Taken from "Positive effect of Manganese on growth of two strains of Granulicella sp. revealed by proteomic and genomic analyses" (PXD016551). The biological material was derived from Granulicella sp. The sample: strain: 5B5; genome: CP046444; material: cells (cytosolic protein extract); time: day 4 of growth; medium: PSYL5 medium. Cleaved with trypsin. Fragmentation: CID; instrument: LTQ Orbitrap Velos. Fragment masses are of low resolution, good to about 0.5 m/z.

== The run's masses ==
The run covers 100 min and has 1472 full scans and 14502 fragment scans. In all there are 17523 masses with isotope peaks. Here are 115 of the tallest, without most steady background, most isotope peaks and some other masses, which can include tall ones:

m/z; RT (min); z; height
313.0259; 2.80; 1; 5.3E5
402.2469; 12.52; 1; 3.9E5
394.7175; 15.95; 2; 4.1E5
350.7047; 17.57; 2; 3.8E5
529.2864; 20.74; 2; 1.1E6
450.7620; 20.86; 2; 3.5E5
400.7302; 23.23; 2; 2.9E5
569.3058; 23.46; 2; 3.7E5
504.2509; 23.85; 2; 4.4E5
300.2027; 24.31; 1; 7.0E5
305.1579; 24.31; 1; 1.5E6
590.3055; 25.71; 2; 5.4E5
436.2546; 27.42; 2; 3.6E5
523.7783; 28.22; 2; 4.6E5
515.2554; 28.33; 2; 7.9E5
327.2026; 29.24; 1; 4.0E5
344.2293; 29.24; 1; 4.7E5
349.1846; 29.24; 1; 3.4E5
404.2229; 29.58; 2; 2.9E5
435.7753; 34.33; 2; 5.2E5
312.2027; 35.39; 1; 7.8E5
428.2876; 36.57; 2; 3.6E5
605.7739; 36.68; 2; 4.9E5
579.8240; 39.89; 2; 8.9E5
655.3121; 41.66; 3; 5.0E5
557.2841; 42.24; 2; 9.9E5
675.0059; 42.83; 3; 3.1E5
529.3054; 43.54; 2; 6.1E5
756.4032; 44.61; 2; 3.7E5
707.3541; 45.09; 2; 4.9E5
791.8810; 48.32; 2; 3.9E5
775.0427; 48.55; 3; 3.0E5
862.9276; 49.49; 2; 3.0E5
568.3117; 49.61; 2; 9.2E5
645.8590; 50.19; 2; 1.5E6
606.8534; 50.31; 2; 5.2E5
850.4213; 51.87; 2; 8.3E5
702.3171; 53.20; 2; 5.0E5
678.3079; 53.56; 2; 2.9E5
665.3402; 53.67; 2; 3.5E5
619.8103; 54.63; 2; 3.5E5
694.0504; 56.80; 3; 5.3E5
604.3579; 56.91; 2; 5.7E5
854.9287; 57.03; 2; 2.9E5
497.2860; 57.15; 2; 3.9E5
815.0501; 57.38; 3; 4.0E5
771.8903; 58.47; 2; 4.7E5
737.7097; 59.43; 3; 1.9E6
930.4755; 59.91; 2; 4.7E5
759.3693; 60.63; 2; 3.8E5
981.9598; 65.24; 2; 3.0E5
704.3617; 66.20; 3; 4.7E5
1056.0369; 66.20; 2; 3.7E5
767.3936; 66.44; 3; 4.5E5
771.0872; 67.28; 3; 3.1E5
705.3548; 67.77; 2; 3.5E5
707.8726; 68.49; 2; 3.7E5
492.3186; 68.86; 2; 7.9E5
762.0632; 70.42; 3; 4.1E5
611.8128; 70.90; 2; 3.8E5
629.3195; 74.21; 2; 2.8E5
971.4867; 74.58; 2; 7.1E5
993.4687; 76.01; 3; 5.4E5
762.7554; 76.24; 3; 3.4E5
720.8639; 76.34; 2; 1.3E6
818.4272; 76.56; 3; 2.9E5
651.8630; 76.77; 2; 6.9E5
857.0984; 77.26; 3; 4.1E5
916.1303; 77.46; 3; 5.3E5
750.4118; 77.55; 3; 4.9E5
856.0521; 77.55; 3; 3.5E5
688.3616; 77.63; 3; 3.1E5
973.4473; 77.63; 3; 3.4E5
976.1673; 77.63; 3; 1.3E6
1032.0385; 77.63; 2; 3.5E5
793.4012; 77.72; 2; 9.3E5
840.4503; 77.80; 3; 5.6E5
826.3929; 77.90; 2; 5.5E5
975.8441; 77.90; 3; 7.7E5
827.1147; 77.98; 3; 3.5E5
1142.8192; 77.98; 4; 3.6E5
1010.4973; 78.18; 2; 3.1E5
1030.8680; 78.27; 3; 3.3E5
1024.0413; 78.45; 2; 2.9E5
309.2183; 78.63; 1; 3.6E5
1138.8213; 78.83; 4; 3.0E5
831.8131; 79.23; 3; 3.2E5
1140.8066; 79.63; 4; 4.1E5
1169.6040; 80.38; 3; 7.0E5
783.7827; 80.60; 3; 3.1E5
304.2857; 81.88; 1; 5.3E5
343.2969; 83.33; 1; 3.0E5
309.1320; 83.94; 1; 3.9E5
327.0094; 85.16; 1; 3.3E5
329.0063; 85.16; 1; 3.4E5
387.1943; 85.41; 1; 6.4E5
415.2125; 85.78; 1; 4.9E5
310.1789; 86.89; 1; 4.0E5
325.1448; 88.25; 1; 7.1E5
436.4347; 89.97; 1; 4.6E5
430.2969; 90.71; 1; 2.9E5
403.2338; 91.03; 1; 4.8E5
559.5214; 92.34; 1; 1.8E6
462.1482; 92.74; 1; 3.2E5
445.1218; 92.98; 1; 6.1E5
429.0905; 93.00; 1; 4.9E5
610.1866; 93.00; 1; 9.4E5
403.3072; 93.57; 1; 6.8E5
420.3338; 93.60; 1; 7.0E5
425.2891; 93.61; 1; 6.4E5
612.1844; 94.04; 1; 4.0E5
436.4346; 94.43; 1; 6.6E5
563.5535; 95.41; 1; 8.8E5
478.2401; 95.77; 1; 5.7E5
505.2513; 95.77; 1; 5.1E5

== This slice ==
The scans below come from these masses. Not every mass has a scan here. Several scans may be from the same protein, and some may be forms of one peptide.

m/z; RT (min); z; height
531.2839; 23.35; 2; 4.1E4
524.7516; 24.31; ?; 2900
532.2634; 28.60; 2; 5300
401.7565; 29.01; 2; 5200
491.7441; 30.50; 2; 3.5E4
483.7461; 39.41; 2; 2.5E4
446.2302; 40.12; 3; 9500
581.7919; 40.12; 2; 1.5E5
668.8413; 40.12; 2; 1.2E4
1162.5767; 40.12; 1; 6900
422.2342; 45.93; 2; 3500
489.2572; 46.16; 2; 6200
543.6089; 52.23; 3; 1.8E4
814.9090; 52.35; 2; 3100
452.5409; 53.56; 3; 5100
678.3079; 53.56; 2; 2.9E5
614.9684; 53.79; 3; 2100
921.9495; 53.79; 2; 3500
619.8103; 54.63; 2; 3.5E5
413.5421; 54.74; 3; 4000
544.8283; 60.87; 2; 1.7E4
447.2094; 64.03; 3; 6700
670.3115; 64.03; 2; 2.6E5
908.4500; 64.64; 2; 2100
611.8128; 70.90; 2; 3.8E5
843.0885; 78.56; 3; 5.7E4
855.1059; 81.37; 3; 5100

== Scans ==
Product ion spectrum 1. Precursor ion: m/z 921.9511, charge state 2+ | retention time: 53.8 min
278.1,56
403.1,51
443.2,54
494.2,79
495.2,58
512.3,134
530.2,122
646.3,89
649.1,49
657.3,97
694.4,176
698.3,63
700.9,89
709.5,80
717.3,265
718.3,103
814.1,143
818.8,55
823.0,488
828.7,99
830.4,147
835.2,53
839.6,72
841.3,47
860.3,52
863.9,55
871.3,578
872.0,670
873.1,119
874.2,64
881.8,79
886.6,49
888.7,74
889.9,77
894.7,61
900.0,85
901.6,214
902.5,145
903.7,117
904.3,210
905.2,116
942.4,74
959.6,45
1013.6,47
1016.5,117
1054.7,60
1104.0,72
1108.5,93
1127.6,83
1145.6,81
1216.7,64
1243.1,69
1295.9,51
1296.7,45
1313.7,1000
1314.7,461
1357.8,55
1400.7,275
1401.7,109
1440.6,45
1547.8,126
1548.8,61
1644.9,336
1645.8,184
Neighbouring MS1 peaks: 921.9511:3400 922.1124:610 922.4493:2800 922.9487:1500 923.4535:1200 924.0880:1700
Fragment annotation:
* 403.1 = y3 +EVR
* 646.3 = y5 +NE
* 717.3 = y6 +A
* 830.4 = y7 +I
* 901.6 = y8 +A
* 1016.5 = y9 +D
* 1145.6 = y10 +E
* 1216.7 = y11 +A
* 1313.7 = y12 +P
* 657.3 = y12^2
* 1400.7 = y13 +S
* 700.9 = y13^2
* 1547.8 = y14 +F
* 1644.9 = y15 +P
* 823.0 = y15^2
* 871.3 = y16^2 +P
* 443.2 = b4
* 530.2 = b5 +S
* 698.3 = b7 +PA
* 942.4 = b9 +ED
* 1013.6 = b10 +A
* 1440.6 = b14
* 1127.6 = y10-H2O
* 814.1 = y15-H2O^2
* 278.1 = b3-H2O
* 512.3 = b5-H2O
* 1108.5 = b11-H2O
* 718.3 = y6 13C
* 902.5 = y8 13C
* 1314.7 = y12 13C
* 1401.7 = y13 13C
* 1548.8 = y14 13C
* 1645.8 = y15 13C
First choice: TPPFSPAEDAIANEEVR, probability 0.99

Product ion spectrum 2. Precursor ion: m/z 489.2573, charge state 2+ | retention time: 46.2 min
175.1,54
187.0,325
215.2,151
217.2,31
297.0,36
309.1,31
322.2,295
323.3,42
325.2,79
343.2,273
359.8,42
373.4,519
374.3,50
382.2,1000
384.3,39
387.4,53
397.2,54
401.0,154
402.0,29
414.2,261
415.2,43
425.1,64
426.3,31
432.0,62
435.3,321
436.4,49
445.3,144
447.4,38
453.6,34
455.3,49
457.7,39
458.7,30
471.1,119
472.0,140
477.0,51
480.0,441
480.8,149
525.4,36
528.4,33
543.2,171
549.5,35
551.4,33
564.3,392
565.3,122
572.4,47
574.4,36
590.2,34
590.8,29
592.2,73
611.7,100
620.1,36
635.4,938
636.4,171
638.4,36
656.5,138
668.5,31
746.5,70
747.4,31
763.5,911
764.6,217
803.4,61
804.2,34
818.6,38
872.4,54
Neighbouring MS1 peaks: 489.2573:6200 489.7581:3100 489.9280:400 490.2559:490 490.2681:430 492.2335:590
Fragment annotation:
* 175.1 = y1 +R
* 322.2 = y2 +F
* 435.3 = y3 +I
* 564.3 = y4 +E
* 635.4 = y5 +A
* 763.5 = y6 +Q
* 382.2 = y6^2
* 215.2 = b2 +DV
* 343.2 = b3 +Q
* 414.2 = b4 +A
* 543.2 = b5 +E
* 656.5 = b6 +I
* 803.4 = b7 +F
* 746.5 = y6-NH3
* 373.4 = y6-H2O^2
* 325.2 = b3-H2O
* 397.2 = b4-NH3
* 525.4 = b5-H2O
* 638.4 = b6-H2O
* 187.0 = a2
* 480.0 = precursor-H2O^2
* 415.2 = b4 13C
* 436.4 = y3 13C
* 565.3 = y4 13C
* 636.4 = y5 13C
* 747.4 = y6-NH3 13C
* 764.6 = y6 13C
First choice: DVQAEIFR, probability 0.99

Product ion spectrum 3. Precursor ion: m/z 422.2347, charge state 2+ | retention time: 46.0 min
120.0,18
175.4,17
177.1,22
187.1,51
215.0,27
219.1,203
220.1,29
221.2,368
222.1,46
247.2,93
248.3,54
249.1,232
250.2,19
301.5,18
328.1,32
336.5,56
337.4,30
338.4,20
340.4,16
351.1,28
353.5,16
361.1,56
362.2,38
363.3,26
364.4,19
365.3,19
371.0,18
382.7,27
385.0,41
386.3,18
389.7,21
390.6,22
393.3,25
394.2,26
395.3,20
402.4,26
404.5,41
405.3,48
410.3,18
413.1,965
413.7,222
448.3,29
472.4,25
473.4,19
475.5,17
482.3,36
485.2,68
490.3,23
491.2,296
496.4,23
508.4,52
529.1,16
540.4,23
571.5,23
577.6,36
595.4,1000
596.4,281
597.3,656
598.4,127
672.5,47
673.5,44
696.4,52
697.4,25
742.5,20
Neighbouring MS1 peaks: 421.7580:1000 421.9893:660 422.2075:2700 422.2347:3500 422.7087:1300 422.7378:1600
Fragment annotation:
* 508.4 = y4
* 595.4 = y5 +S
* 742.5 = y6 +F
* 249.1 = b2 +TF
* 490.3 = y4-H2O
* 491.2 = y4-NH3
* 221.2 = a2
* 413.1 = precursor-H2O^2
First choice: TFSFITK, probability 0.90

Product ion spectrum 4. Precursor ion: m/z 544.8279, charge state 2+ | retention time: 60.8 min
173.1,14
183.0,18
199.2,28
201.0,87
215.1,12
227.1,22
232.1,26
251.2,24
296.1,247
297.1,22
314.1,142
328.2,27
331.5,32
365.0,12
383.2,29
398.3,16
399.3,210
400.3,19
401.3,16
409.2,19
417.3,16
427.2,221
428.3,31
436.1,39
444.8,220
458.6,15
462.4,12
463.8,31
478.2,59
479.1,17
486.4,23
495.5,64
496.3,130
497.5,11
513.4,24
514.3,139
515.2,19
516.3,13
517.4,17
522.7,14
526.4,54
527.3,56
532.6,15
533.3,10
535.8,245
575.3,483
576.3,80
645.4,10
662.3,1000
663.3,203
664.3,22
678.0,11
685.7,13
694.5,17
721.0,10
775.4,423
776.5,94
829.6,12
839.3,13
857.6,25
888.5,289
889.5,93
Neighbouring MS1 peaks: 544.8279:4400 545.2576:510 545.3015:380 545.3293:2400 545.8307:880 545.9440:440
Fragment annotation:
* 232.1 = y2 +GR
* 478.2 = y4 +FV
* 575.3 = y5 +P
* 662.3 = y6 +S
* 775.4 = y7 +I
* 888.5 = y8 +L
* 444.8 = y8^2
* 495.5 = y9^2 +T
* 201.0 = b2 +VT
* 314.1 = b3 +L
* 427.2 = b4 +I
* 514.3 = b5 +S
* 857.6 = b8 +PFV
* 296.1 = b3-H2O
* 496.3 = b5-H2O
* 399.3 = a4
* 535.8 = precursor-H2O^2
* 428.3 = b4 13C
* 479.1 = y4 13C
* 497.5 = b5-H2O 13C
* 515.2 = b5 13C
* 576.3 = y5 13C
* 663.3 = y6 13C
* 776.5 = y7 13C
* 889.5 = y8 13C
First choice: VTLISPFVGR, probability 0.99

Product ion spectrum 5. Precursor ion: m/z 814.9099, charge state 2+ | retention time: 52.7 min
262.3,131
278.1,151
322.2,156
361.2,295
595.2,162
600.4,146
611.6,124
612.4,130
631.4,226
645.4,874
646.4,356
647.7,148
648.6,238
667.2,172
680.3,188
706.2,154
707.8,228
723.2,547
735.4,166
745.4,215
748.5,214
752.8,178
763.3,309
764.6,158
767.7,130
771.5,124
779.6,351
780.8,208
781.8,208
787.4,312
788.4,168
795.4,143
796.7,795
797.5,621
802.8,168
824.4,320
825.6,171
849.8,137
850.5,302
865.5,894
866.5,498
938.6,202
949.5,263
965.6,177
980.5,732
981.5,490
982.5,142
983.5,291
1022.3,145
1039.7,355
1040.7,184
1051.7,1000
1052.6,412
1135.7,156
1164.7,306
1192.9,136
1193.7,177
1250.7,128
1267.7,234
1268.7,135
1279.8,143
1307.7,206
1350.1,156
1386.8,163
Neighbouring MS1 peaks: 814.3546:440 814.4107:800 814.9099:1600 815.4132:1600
Fragment annotation:
* 361.2 = y7^2
* 850.5 = y8 +Q(+0.98)
* 949.5 = y9 +V
* 1135.7 = y10 +W
* 1192.9 = y11 +G
* 1307.7 = y12 +D
* 723.2 = y13^2 +H
* 322.2 = b3 +ALH
* 680.3 = b6 +DGW
* 965.6 = b9 +VQ(+0.98)G
* 1267.7 = b12-NH3
* 779.6 = b7 or y14^2
* 1268.7 = b12-NH3 13C
First choice: ALHDGWVQ(+0.98)GTAFTPK, probability 0.90

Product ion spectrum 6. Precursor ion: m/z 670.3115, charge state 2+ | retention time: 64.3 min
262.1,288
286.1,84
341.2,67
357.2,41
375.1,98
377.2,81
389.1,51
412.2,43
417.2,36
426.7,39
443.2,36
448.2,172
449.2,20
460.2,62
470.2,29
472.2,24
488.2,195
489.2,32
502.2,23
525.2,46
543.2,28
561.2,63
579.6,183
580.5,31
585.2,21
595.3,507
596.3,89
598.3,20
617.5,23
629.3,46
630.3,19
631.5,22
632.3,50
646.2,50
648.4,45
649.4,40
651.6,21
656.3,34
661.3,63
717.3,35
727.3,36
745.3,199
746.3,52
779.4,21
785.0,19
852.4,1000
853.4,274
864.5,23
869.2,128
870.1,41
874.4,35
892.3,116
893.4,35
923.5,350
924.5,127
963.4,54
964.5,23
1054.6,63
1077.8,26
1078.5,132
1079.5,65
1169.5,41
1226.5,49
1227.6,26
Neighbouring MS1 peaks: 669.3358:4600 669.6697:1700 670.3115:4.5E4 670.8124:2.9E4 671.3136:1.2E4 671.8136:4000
Fragment annotation:
* 262.1 = y2 +SR
* 377.2 = y3 +D
* 448.2 = y4 +A
* 595.3 = y5 +F
* 852.4 = y7 +WA
* 426.7 = y7^2
* 923.5 = y8 +A
* 1054.6 = y9 +M
* 1169.5 = y10 +D
* 585.2 = y10^2
* 1226.5 = y11 +G
* 286.1 = b3 +IGD
* 417.2 = b4 +M
* 488.2 = b5 +A
* 745.3 = b7 +WA
* 892.3 = b8 +F
* 963.4 = b9 +A
* 1078.5 = b10 +D
* 470.2 = b5-H2O
* 656.3 = b6-H2O
* 727.3 = b7-H2O
* 874.4 = b8-H2O
* 389.1 = a4
* 460.2 = a5
* 717.3 = a7
* 661.3 = precursor-H2O^2
* 449.2 = y4 13C
* 489.2 = b5 13C
* 596.3 = y5 13C
* 746.3 = b7 13C
* 853.4 = y7 13C
* 893.4 = b8 13C
* 924.5 = y8 13C
* 964.5 = b9 13C
* 1079.5 = b10 13C
* 1227.6 = y11 13C
First choice: IGDMAWAFADSR, probability 0.99

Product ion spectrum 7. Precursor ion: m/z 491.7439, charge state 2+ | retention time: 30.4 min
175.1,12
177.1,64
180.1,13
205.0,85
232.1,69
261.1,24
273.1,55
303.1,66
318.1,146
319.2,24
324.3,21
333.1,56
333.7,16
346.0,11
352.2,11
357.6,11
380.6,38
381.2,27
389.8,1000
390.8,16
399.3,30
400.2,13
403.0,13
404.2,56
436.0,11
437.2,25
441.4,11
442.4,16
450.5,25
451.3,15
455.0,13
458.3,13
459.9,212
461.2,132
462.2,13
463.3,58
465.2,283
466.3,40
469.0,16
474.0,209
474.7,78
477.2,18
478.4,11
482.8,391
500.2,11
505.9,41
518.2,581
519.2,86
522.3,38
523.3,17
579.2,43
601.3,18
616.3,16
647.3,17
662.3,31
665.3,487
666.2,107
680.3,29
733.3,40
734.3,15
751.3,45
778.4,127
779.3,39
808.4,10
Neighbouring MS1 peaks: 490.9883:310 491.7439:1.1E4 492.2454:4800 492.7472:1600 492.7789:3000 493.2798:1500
Fragment annotation:
* 232.1 = y2 +GR
* 303.1 = y3 +A
* 404.2 = y4 +T
* 461.2 = y5 +G
* 518.2 = y6 +G
* 665.3 = y7 +M(+15.99)
* 333.1 = y7^2
* 778.4 = y8 +L
* 389.8 = y8^2
* 463.3 = y9^2 +F
* 205.0 = b2 +GF
* 318.1 = b3 +L
* 465.2 = b4 +M(+15.99)
* 522.3 = b5 +G
* 579.2 = b6 +G
* 680.3 = b7 +T
* 751.3 = b8 +A
* 662.3 = b7-H2O
* 733.3 = b8-H2O
* 177.1 = a2
* 437.2 = a4
* 482.8 = precursor-H2O^2
* 462.2 = y5 13C
* 466.3 = b4 13C
* 519.2 = y6 13C
* 523.3 = b5 13C
* 666.2 = y7 13C
* 734.3 = b8-H2O 13C
* 779.3 = y8 13C
First choice: GFLM(+15.99)GGTAGR, probability 0.99

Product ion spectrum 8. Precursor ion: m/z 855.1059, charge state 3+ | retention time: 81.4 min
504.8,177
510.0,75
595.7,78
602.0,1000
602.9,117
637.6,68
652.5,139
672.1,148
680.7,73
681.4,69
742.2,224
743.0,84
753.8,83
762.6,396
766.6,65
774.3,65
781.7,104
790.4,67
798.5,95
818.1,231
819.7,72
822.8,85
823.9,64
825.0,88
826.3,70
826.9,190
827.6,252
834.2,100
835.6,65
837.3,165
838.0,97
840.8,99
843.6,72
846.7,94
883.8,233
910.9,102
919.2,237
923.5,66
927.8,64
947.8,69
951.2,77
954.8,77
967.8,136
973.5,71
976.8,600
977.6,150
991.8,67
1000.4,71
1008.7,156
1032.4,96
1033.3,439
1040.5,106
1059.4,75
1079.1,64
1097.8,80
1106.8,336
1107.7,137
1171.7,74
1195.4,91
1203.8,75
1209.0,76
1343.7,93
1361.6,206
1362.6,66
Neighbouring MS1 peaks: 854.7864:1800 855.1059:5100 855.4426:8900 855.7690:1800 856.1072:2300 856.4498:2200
Fragment annotation:
* 1008.7 = y10
* 504.8 = y10^2
* 602.0 = y12^2 +PP
* 652.5 = y13^2 +T
* 762.6 = y15^2 +YG
* 826.9 = y16^2 +E
* 883.8 = y17^2 +L
* 919.2 = y18^2 +A
* 976.8 = y19^2 +D
* 1033.3 = y20^2 +L
* 1106.8 = y21^2 +F
* 798.5 = b7
* 1040.5 = b9 +LE
* 1361.6 = b12 +YGT
* 846.7 = b15^2 +PPH
* 1195.4 = b23^2
* 818.1 = y16-H2O^2
* 838.0 = b15-H2O^2
* 1343.7 = b12-H2O or y14-NH3
* 1362.6 = b12 13C
First choice: FGFFLDALEYGTPPHGGIALGIDR, probability 0.80; FGFFLDALEYGTPPHGGIALGLDR, probability 0.20

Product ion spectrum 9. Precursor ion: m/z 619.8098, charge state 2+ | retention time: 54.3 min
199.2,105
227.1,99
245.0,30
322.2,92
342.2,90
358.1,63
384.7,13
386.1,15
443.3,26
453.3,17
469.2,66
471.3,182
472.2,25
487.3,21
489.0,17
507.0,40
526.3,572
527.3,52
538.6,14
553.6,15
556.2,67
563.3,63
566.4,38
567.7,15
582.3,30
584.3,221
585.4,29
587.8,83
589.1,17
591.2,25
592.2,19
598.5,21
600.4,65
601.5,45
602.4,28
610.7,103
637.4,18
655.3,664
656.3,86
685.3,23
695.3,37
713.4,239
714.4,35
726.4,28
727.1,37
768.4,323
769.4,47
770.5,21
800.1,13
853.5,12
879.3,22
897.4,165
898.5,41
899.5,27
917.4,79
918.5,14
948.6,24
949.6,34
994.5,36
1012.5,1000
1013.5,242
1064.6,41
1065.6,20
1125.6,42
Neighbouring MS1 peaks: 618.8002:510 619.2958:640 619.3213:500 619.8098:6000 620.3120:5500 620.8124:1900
Fragment annotation:
* 322.2 = y2 +FR
* 469.2 = y3 +M(+15.99)
* 526.3 = y4 +G
* 655.3 = y5 +E
* 768.4 = y6 +L
* 897.4 = y7 +E
* 1012.5 = y8 +D
* 1125.6 = y9 +I
* 563.3 = y9^2
* 227.1 = b2 +II
* 342.2 = b3 +D
* 471.3 = b4 +E
* 584.3 = b5 +L
* 713.4 = b6 +E
* 917.4 = b8 +GM(+15.99)
* 1064.6 = b9 +F
* 994.5 = y8-H2O
* 453.3 = b4-H2O
* 566.4 = b5-H2O
* 695.3 = b6-H2O
* 199.2 = a2
* 443.3 = a4
* 610.7 = precursor-H2O^2
* 472.2 = b4 13C
* 527.3 = y4 13C
* 585.4 = b5 13C
* 656.3 = y5 13C
* 714.4 = b6 13C
* 769.4 = y6 13C
* 898.5 = y7 13C
* 918.5 = b8 13C
* 1013.5 = y8 13C
* 1065.6 = b9 13C
First choice: IIDELEGM(+15.99)FR, probability 0.99

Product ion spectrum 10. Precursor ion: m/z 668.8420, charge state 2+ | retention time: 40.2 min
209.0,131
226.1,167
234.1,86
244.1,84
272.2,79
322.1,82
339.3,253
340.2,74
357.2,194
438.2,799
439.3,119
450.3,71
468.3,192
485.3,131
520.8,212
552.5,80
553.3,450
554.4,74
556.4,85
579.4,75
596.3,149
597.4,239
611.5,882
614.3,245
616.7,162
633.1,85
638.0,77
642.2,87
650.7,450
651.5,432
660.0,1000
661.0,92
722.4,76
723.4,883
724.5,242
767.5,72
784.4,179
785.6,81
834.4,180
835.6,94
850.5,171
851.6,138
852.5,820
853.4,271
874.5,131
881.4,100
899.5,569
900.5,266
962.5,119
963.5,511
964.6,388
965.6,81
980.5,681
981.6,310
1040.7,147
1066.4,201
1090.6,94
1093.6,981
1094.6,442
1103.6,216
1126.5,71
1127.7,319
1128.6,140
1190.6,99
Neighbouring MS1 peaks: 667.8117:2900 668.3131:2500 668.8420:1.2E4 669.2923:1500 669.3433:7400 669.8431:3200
Fragment annotation:
* 234.1 = y2 +SK
* 438.2 = y4 +GF
* 553.3 = y5 +D
* 723.4 = y7 +GI
* 852.5 = y8 +E
* 980.5 = y9 +Q
* 1093.6 = y10 +L
* 611.5 = y11^2 +K
* 244.1 = b2 +DK
* 357.2 = b3 +L
* 485.3 = b4 +Q
* 614.3 = b5 +E
* 784.4 = b7 +GI
* 899.5 = b8 +D
* 450.3 = b8^2
* 1103.6 = b10 +GF
* 552.5 = b10^2
* 1190.6 = b11 +S
* 834.4 = y8-H2O
* 962.5 = y9-H2O
* 963.5 = y9-NH3
* 226.1 = b2-H2O
* 339.3 = b3-H2O
* 468.3 = b4-NH3
* 596.3 = b5-H2O
* 597.4 = b5-NH3
* 767.5 = b7-NH3
* 881.4 = b8-H2O
* 660.0 = precursor-H2O^2
* 439.3 = y4 13C
* 554.4 = y5 13C
* 724.5 = y7 13C
* 785.6 = b7 13C
* 835.6 = y8-H2O 13C
* 853.4 = y8 13C
* 900.5 = b8 13C
* 964.6 = y9-NH3 13C
* 981.6 = y9 13C
* 1094.6 = y10 13C
First choice: DKLQEGIDGFSK, probability 0.99

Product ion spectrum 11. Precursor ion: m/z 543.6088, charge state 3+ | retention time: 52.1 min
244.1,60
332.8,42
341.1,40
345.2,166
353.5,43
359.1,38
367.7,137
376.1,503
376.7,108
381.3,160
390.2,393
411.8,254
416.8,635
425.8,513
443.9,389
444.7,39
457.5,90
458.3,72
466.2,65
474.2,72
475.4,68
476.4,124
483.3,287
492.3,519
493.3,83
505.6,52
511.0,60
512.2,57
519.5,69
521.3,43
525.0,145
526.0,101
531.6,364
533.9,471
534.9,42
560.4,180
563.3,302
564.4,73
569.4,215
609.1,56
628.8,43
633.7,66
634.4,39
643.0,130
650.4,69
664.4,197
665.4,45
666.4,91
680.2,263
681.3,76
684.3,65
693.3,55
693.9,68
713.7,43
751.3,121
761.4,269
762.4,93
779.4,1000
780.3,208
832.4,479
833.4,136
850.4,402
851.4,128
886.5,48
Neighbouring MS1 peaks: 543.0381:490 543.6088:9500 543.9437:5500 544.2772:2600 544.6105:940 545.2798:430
Fragment annotation:
* 244.1 = y2 +PK
* 345.2 = y3 +T
* 492.3 = y4 +F
* 563.3 = y5 +A
* 664.4 = y6 +T
* 332.8 = y6^2
* 850.4 = y8 +Q(+0.98)G
* 425.8 = y8^2
* 680.2 = b6
* 390.2 = b7^2 +V
* 483.3 = b9^2 +Q(+0.98)G
* 533.9 = b10^2 +T
* 569.4 = b11^2 +A
* 643.0 = b12^2 +F
* 693.3 = b13^2 +T
* 761.4 = b7-H2O
* 381.3 = b7-H2O^2
* 525.0 = b10-H2O^2
* 560.4 = b11-H2O^2
* 779.4 = b7 or y14^2
* 493.3 = y4 13C
* 564.4 = y5 13C
* 665.4 = y6 13C
* 681.3 = b6 13C
* 762.4 = b7-H2O 13C
* 851.4 = y8 13C
First choice: ALHDGWVQ(+0.98)GTAFTPK, probability 0.95

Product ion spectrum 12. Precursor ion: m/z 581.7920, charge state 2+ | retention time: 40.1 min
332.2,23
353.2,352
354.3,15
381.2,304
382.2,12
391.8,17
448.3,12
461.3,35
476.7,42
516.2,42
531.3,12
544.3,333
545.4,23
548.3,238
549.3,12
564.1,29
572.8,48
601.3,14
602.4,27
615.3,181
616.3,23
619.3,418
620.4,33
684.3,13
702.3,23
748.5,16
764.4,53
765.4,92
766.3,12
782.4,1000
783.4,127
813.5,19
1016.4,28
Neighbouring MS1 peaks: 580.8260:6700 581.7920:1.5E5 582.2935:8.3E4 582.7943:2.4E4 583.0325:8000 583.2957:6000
Fragment annotation:
* 332.2 = y3 +GQK
* 461.3 = y4 +E
* 548.3 = y5 +S
* 619.3 = y6 +A
* 782.4 = y7 +Y
* 476.7 = y9^2 +GI
* 381.2 = b4
* 544.3 = b5 +Y
* 615.3 = b6 +A
* 702.3 = b7 +S
* 1016.4 = b10 +EGQ
* 601.3 = y6-H2O
* 602.4 = y6-NH3
* 764.4 = y7-H2O
* 765.4 = y7-NH3
* 684.3 = b7-H2O
* 353.2 = a4
* 516.2 = a5
* 572.8 = precursor-H2O^2
* 382.2 = b4 13C
* 545.4 = b5 13C
* 549.3 = y5 13C
* 616.3 = b6 13C
* 620.4 = y6 13C
* 766.3 = y7-NH3 13C
* 783.4 = y7 13C
First choice: (-17.03)-QVGIYASEGQK, probability 0.99

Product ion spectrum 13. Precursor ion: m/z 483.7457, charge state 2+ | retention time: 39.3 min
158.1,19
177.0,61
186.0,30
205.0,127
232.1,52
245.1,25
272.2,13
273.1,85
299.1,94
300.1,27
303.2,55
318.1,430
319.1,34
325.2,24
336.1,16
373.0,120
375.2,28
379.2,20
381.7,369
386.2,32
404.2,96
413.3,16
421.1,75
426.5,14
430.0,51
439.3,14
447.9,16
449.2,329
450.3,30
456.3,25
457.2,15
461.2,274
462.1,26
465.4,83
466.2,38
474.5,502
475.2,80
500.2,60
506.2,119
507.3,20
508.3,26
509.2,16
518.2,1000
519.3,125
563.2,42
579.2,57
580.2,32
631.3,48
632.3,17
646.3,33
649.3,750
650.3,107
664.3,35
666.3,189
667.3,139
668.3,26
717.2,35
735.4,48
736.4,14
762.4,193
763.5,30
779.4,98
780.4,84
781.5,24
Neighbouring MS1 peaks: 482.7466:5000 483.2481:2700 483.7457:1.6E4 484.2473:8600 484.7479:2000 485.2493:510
Compared with scan 7, this peptide measures about 16.00 Da lighter. The peaks in common include that scan's b2, b3, y2, y3, y4, y5 and y6. Moved by the same mass: that scan's b4 to 449.2, b5 to 506.2, b6 to 563.2, b7 to 664.3, b8 to 735.4.
Fragment annotation:
* 232.1 = y2 +GR
* 303.2 = y3 +A
* 404.2 = y4 +T
* 461.2 = y5 +G
* 518.2 = y6 +G
* 649.3 = y7 +M
* 325.2 = y7^2
* 762.4 = y8 +L
* 381.7 = y8^2
* 205.0 = b2 +GF
* 318.1 = b3 +L
* 449.2 = b4 +M
* 506.2 = b5 +G
* 563.2 = b6 +G
* 664.3 = b7 +T
* 735.4 = b8 +A
* 386.2 = y4-H2O
* 500.2 = y6-H2O
* 631.3 = y7-H2O
* 646.3 = b7-H2O
* 717.2 = b8-H2O
* 177.0 = a2
* 421.1 = a4
* 474.5 = precursor-H2O^2
* 450.3 = b4 13C
* 462.1 = y5 13C
* 507.3 = b5 13C
* 519.3 = y6 13C
* 650.3 = y7 13C
* 736.4 = b8 13C
* 763.5 = y8 13C
First choice: GFLMGGTAGR, probability 0.99

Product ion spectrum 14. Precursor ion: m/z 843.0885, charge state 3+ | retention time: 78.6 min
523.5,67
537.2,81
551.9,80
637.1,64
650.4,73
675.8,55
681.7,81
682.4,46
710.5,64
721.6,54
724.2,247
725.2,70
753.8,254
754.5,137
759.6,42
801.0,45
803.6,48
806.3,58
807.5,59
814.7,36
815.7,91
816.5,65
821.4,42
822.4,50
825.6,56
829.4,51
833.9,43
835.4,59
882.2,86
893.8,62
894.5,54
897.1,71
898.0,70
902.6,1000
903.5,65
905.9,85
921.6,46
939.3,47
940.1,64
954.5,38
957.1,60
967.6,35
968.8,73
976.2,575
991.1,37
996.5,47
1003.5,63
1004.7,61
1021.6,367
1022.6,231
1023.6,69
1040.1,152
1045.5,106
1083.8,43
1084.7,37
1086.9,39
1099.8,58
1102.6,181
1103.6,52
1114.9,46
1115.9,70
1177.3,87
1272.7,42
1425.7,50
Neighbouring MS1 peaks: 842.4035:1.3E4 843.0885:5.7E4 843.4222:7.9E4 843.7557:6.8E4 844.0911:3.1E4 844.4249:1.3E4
Fragment annotation: no ion series assigned
First choice: unassigned

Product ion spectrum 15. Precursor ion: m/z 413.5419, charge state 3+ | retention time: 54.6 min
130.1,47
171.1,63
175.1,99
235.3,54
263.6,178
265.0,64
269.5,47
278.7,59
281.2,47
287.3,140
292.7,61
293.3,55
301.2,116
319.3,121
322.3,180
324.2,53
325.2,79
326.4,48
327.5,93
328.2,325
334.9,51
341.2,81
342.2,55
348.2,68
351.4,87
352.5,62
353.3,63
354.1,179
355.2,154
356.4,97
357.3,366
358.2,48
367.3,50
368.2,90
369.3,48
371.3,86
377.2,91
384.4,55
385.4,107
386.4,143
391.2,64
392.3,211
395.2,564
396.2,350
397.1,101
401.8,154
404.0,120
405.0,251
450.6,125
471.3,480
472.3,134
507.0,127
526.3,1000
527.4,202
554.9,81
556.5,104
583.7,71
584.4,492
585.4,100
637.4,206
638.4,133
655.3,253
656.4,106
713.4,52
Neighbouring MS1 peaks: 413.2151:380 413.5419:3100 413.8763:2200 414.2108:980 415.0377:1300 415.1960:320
Same neutral mass as scan 9, at another charge and at about the same time. Shared peaks include that scan's b4, b5, b6, y2, y4 and y5.
Fragment annotation:
* 175.1 = y1 +R
* 322.3 = y2 +F
* 235.3 = y3^2 +M(+15.99)
* 526.3 = y4 +G
* 655.3 = y5 +E
* 328.2 = y5^2
* 507.0 = y8^2 +DEL
* 471.3 = b4
* 584.4 = b5 +L
* 713.4 = b6 +E
* 357.3 = b6^2
* 348.2 = b6-H2O^2
* 472.3 = b4 13C
* 527.4 = y4 13C
* 585.4 = b5 13C
* 656.4 = y5 13C
First choice: IIDELEGM(+15.99)FR, probability 0.99

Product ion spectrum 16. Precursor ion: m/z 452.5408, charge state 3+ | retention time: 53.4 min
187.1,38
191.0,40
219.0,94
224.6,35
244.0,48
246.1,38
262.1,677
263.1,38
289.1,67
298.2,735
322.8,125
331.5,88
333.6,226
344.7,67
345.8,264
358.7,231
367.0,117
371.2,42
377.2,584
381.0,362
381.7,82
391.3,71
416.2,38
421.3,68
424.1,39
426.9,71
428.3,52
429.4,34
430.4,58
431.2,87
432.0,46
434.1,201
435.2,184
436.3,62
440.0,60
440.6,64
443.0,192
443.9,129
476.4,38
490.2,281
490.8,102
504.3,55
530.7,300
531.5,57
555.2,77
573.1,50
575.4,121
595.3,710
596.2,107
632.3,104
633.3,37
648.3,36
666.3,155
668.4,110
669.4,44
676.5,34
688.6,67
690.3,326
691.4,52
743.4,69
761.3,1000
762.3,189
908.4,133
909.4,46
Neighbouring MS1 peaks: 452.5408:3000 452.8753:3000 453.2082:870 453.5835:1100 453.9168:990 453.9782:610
Compared with scan 6, the neutral mass is about 15.99 Da heavier. Recurring here: that scan's y2, y3, y5 and y7^2. Moved by the same mass: that scan's b5 to 504.3, b7 to 761.3, b8 to 908.4.
Fragment annotation:
* 262.1 = y2 +SR
* 377.2 = y3 +D
* 224.6 = y4^2 +A
* 595.3 = y5 +F
* 298.2 = y5^2
* 666.3 = y6 +A
* 333.6 = y6^2
* 426.9 = y7^2 +W
* 504.3 = b5
* 690.3 = b6 +W
* 345.8 = b6^2
* 761.3 = b7 +A
* 381.0 = b7^2
* 908.4 = b8 +F
* 490.2 = b9^2 +A
* 431.2 = y4-NH3
* 648.3 = y6-H2O
* 596.2 = y5 13C
* 691.4 = b6 13C
* 762.3 = b7 13C
* 909.4 = b8 13C
First choice: IGDM(+15.99)AWAFADSR, probability 0.99

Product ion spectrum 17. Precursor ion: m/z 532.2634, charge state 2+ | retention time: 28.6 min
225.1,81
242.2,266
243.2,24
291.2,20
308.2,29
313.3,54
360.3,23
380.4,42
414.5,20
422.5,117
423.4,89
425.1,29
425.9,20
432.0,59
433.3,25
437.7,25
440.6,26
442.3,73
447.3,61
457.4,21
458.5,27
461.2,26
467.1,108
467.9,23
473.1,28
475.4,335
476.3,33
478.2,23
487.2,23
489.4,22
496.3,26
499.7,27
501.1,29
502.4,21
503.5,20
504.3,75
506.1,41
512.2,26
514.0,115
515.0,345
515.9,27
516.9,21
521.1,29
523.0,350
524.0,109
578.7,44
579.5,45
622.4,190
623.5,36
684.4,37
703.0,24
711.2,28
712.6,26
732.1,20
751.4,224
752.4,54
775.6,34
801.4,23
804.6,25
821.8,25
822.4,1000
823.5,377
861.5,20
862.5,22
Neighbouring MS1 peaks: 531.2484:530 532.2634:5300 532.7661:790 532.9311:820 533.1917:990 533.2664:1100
Fragment annotation:
* 360.3 = y3 +NAR
* 475.4 = y4 +D
* 622.4 = y5 +F
* 751.4 = y6 +E
* 822.4 = y7 +A
* 242.2 = b2 +LQ
* 313.3 = b3 +A
* 442.3 = b4 +E
* 467.1 = y8-H2O^2
* 225.1 = b2-NH3
* 801.4 = b7-NH3
* 523.0 = precursor-H2O^2
* 476.3 = y4 13C
* 623.5 = y5 13C
* 752.4 = y6 13C
* 823.5 = y7 13C
First choice: LQAEFDNAR, probability 0.98

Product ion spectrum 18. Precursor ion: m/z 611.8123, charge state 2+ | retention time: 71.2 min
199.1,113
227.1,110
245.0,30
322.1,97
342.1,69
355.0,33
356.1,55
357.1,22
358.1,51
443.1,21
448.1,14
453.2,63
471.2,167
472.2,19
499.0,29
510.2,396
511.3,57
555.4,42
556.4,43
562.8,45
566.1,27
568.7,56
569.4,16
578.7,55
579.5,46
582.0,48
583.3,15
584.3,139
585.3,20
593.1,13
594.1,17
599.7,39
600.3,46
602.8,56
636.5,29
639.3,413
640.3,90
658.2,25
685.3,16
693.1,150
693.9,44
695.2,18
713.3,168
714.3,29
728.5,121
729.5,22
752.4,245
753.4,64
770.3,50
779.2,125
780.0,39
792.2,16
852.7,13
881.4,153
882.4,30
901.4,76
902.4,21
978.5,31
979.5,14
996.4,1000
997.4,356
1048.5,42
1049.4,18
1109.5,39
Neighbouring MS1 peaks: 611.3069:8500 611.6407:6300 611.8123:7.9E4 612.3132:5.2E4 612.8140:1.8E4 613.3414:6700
Relative to scan 15, the neutral mass is about 15.99 Da lighter. The peaks in common include scan 15's b4, b5, b6 and y2. Shifted by that mass: that scan's y4 to 510.2, y5 to 639.3.
Fragment annotation:
* 322.1 = y2 +FR
* 510.2 = y4 +GM
* 639.3 = y5 +E
* 752.4 = y6 +L
* 881.4 = y7 +E
* 996.4 = y8 +D
* 1109.5 = y9 +I
* 555.4 = y9^2
* 227.1 = b2 +II
* 342.1 = b3 +D
* 471.2 = b4 +E
* 584.3 = b5 +L
* 713.3 = b6 +E
* 770.3 = b7 +G
* 901.4 = b8 +M
* 1048.5 = b9 +F
* 199.1 = a2
* 443.1 = a4
* 556.4 = a5
* 602.8 = precursor-H2O^2
* 472.2 = b4 13C
* 511.3 = y4 13C
* 585.3 = b5 13C
* 640.3 = y5 13C
* 714.3 = b6 13C
* 753.4 = y6 13C
* 882.4 = y7 13C
* 902.4 = b8 13C
* 997.4 = y8 13C
* 1049.4 = b9 13C
First choice: IIDELEGMFR, probability 0.99

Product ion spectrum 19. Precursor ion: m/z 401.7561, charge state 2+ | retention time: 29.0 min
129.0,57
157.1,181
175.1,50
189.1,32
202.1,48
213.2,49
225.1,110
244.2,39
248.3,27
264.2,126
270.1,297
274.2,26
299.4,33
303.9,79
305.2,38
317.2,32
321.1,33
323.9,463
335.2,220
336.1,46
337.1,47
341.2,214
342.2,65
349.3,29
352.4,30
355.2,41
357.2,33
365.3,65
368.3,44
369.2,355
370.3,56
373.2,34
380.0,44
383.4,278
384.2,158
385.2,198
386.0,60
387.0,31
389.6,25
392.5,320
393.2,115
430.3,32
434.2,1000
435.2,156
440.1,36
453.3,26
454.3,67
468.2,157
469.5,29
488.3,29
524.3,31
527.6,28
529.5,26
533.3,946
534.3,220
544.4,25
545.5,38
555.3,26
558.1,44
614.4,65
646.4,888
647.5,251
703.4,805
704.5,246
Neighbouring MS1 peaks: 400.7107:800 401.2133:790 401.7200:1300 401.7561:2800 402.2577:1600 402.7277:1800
Fragment annotation:
* 335.2 = y3 +STK
* 434.2 = y4 +V
* 533.3 = y5 +V
* 646.4 = y6 +L
* 323.9 = y6^2
* 703.4 = y7 +G
* 157.1 = b2 +VG
* 270.1 = b3 +L
* 369.2 = b4 +V
* 468.2 = b5 +V
* 555.3 = b6 +S
* 317.2 = y3-H2O
* 341.2 = a4
* 392.5 = precursor-H2O^2
* 370.3 = b4 13C
* 435.2 = y4 13C
* 534.3 = y5 13C
* 647.5 = y6 13C
* 704.5 = y7 13C
First choice: VGLVVSTK, probability 0.50; VGIVVSTK, probability 0.50

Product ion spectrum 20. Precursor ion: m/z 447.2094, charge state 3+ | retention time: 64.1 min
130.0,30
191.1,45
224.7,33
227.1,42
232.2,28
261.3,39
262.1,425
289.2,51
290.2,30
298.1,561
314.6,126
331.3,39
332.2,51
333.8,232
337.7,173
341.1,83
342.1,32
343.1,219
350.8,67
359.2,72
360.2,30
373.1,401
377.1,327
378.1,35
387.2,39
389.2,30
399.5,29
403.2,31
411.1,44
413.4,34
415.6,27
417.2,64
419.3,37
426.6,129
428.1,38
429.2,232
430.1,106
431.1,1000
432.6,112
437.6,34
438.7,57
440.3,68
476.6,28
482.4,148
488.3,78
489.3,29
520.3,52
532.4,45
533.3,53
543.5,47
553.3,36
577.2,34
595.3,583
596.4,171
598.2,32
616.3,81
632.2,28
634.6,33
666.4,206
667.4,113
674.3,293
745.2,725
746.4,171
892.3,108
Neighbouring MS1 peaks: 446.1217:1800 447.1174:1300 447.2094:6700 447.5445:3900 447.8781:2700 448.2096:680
Same neutral mass as scan 6, at another charge and at about the same time. The peaks in common include scan 6's b4, b5, b7, b8, y2, y3, y5 and y7^2.
Fragment annotation:
* 262.1 = y2 +SR
* 377.1 = y3 +D
* 595.3 = y5 +FA
* 298.1 = y5^2
* 666.4 = y6 +A
* 333.8 = y6^2
* 426.6 = y7^2 +W
* 417.2 = b4
* 488.3 = b5 +A
* 674.3 = b6 +W
* 337.7 = b6^2
* 745.2 = b7 +A
* 373.1 = b7^2
* 892.3 = b8 +F
* 482.4 = b9^2 +A
* 359.2 = y3-H2O
* 378.1 = y3 13C
* 489.3 = b5 13C
* 596.4 = y5 13C
* 667.4 = y6 13C
* 746.4 = b7 13C
First choice: IGDMAWAFADSR, probability 0.99

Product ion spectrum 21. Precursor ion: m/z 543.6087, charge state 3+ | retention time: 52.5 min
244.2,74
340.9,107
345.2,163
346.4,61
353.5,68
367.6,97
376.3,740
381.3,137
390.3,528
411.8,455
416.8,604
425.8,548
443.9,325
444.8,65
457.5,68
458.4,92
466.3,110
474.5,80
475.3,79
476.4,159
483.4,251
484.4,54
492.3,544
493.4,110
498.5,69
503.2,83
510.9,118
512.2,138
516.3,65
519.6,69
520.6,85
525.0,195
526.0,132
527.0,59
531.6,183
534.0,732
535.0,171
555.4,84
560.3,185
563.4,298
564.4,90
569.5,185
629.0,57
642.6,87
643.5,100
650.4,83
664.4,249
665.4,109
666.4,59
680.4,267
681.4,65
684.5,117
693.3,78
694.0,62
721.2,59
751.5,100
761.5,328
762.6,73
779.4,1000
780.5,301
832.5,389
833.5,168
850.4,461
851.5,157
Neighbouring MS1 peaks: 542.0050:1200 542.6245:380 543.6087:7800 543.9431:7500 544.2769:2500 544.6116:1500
The same precursor as scan 11 and at about the same time. The peaks in common include that scan's b13^2, y2, y3, y4, y5, y6, y8 and y8^2.
Fragment annotation:
* 244.2 = y2 +PK
* 345.2 = y3 +T
* 492.3 = y4 +F
* 563.4 = y5 +A
* 664.4 = y6 +T
* 850.4 = y8 +Q(+0.98)G
* 425.8 = y8^2
* 680.4 = b6
* 340.9 = b6^2
* 390.3 = b7^2 +V
* 483.4 = b9^2 +Q(+0.98)G
* 534.0 = b10^2 +T
* 569.5 = b11^2 +A
* 693.3 = b13^2 +FT
* 381.3 = b7-H2O^2
* 684.5 = b13-H2O^2
* 466.3 = a5 or y9-H2O^2
* 779.4 = b7 or y14^2
* 493.4 = y4 13C
* 564.4 = y5 13C
* 665.4 = y6 13C
* 681.4 = b6 13C
* 851.5 = y8 13C
First choice: ALHDGWVQ(+0.98)GTAFTPK, probability 0.98

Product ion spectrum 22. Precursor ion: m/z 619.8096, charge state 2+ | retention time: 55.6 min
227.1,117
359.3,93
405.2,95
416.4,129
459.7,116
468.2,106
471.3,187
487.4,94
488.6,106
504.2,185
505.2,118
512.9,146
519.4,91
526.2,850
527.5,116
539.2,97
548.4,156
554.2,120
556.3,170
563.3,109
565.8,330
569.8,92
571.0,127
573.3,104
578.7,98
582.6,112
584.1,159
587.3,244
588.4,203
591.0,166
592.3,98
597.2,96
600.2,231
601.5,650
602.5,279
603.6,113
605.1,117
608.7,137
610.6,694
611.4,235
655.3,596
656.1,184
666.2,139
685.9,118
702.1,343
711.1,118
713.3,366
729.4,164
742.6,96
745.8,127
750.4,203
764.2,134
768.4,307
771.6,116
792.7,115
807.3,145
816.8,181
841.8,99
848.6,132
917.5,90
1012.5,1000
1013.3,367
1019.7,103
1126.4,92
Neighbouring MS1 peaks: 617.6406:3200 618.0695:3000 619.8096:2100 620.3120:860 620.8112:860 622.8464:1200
Same precursor as scan 9. Shared peaks include scan 9's b4, b6, b8, y4, y5, y6, y8 and y9^2.
Fragment annotation:
* 526.2 = y4
* 655.3 = y5 +E
* 768.4 = y6 +L
* 1012.5 = y8 +DE
* 563.3 = y9^2 +I
* 227.1 = b2 +II
* 471.3 = b4 +DE
* 713.3 = b6 +LE
* 917.5 = b8 +GM(+15.99)
* 556.3 = a5
* 610.6 = precursor-H2O^2
* 656.1 = y5 13C
* 1013.3 = y8 13C
First choice: IIDELEGM(+15.99)FR, probability 0.99

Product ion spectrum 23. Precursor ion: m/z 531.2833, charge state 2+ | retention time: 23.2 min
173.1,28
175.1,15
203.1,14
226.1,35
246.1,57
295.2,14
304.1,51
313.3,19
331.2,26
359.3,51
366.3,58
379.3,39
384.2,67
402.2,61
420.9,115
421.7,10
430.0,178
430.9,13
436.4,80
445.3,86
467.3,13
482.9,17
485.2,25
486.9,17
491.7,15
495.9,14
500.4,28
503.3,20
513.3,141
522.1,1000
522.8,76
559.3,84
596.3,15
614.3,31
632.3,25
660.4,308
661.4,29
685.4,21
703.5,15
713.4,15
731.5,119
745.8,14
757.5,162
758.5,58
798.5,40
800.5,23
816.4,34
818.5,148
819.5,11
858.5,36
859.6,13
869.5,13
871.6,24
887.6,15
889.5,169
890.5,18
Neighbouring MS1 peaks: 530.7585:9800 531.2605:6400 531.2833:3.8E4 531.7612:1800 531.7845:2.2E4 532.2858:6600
Fragment annotation:
* 246.1 = y2 +AR
* 359.3 = y3 +L
* 559.3 = y5 +EA
* 660.4 = y6 +T
* 731.5 = y7 +A
* 366.3 = y7^2
* 818.5 = y8 +S
* 889.5 = y9 +A
* 445.3 = y9^2
* 173.1 = b2 +AT
* 331.2 = b4 +AS
* 402.2 = b5 +A
* 503.3 = b6 +T
* 632.3 = b7 +E
* 816.4 = b9 +AL
* 800.5 = y8-H2O
* 871.6 = y9-H2O
* 436.4 = y9-H2O^2
* 226.1 = b3-H2O
* 384.2 = b5-H2O
* 485.2 = b6-H2O
* 614.3 = b7-H2O
* 685.4 = b8-H2O
* 798.5 = b9-H2O
* 522.1 = precursor-H2O^2
* 661.4 = y6 13C
* 819.5 = y8 13C
* 890.5 = y9 13C
First choice: ATASATEALAR, probability 0.99

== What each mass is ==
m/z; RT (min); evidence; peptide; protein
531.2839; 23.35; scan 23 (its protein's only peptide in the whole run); ATASATEALAR; ATP synthase F(0) sector subunit c (A0A7W7ZFM8) (rests on one peptide)
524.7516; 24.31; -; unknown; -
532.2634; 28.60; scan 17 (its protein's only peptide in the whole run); LQAEFDNAR; grpE (rests on one peptide)
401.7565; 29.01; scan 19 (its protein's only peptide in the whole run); VGLVVSTK (I or L uncertain); rpsQ (rests on one peptide)
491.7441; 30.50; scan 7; GFLM(+15.99)GGTAGR; Pyruvate dehydrogenase E1 component (A0A4V1L5J8)
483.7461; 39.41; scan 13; GFLMGGTAGR; Pyruvate dehydrogenase E1 component (A0A4V1L5J8)
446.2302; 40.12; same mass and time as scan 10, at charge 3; DKLQEGIDGFSK; tal
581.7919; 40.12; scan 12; (-17.03)-QVGIYASEGQK; a variant or close relative of Pyruvate dehydrogenase E1 component (A0A4V1L5J8)
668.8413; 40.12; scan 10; DKLQEGIDGFSK; tal
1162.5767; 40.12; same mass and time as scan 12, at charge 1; (-17.03)-QVGIYASEGQK; a variant or close relative of Pyruvate dehydrogenase E1 component (A0A4V1L5J8)
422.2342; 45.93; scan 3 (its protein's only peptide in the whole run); TFSFITK; rplK (rests on one peptide)
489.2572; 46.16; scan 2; DVQAEIFR; aspS
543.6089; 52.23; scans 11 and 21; ALHDGWVQ(+0.98)GTAFTPK; Molybdopterin oxidoreductase, iron-sulfur binding subunit (A0A4Q0T9T6)
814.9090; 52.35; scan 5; ALHDGWVQ(+0.98)GTAFTPK; Molybdopterin oxidoreductase, iron-sulfur binding subunit (A0A4Q0T9T6)
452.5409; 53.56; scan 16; IGDM(+15.99)AWAFADSR; Pyruvate dehydrogenase E1 component (A0A4V1L5J8)
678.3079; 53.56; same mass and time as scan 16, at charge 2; IGDM(+15.99)AWAFADSR; Pyruvate dehydrogenase E1 component (A0A4V1L5J8)
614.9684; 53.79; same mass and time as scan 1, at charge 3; TPPFSPAEDAIANEEVR; aspS
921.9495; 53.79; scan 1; TPPFSPAEDAIANEEVR; aspS
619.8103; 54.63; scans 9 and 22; IIDELEGM(+15.99)FR; Pyruvate dehydrogenase E1 component (A0A4V1L5J8)
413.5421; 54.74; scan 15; IIDELEGM(+15.99)FR; Pyruvate dehydrogenase E1 component (A0A4V1L5J8)
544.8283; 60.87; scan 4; VTLISPFVGR; tal
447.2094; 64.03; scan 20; IGDMAWAFADSR; Pyruvate dehydrogenase E1 component (A0A4V1L5J8)
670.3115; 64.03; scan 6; IGDMAWAFADSR; Pyruvate dehydrogenase E1 component (A0A4V1L5J8)
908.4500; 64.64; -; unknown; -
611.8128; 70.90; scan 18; IIDELEGMFR; Pyruvate dehydrogenase E1 component (A0A4V1L5J8)
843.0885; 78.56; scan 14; unknown; -
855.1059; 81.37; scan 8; FGFFLDALEYGTPPHGGIALGIDR (I or L uncertain); aspS

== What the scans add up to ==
- Scans 1, 2 and 8: 3 peptides of Aspartate--tRNA(Asp/Asn) ligase (aspS, A0A4V1L6C2, Granulicella sibirica). These scans cover residues 117-133, 524-531 and 544-567 of its 617 residues.
- Scans 4 and 10: 2 peptides of Transaldolase (tal, A0A7W7ZBS0, Granulicella aggregans). These scans cover residues 175-184 and 297-308 of its 330 residues.
- Scans 6, 7, 9, 12, 13, 15, 16, 18, 20 and 22: 4 peptides of Pyruvate dehydrogenase E1 component (GRAN_2871, A0A4V1L5J8, Granulicella sibirica) or of its close relatives.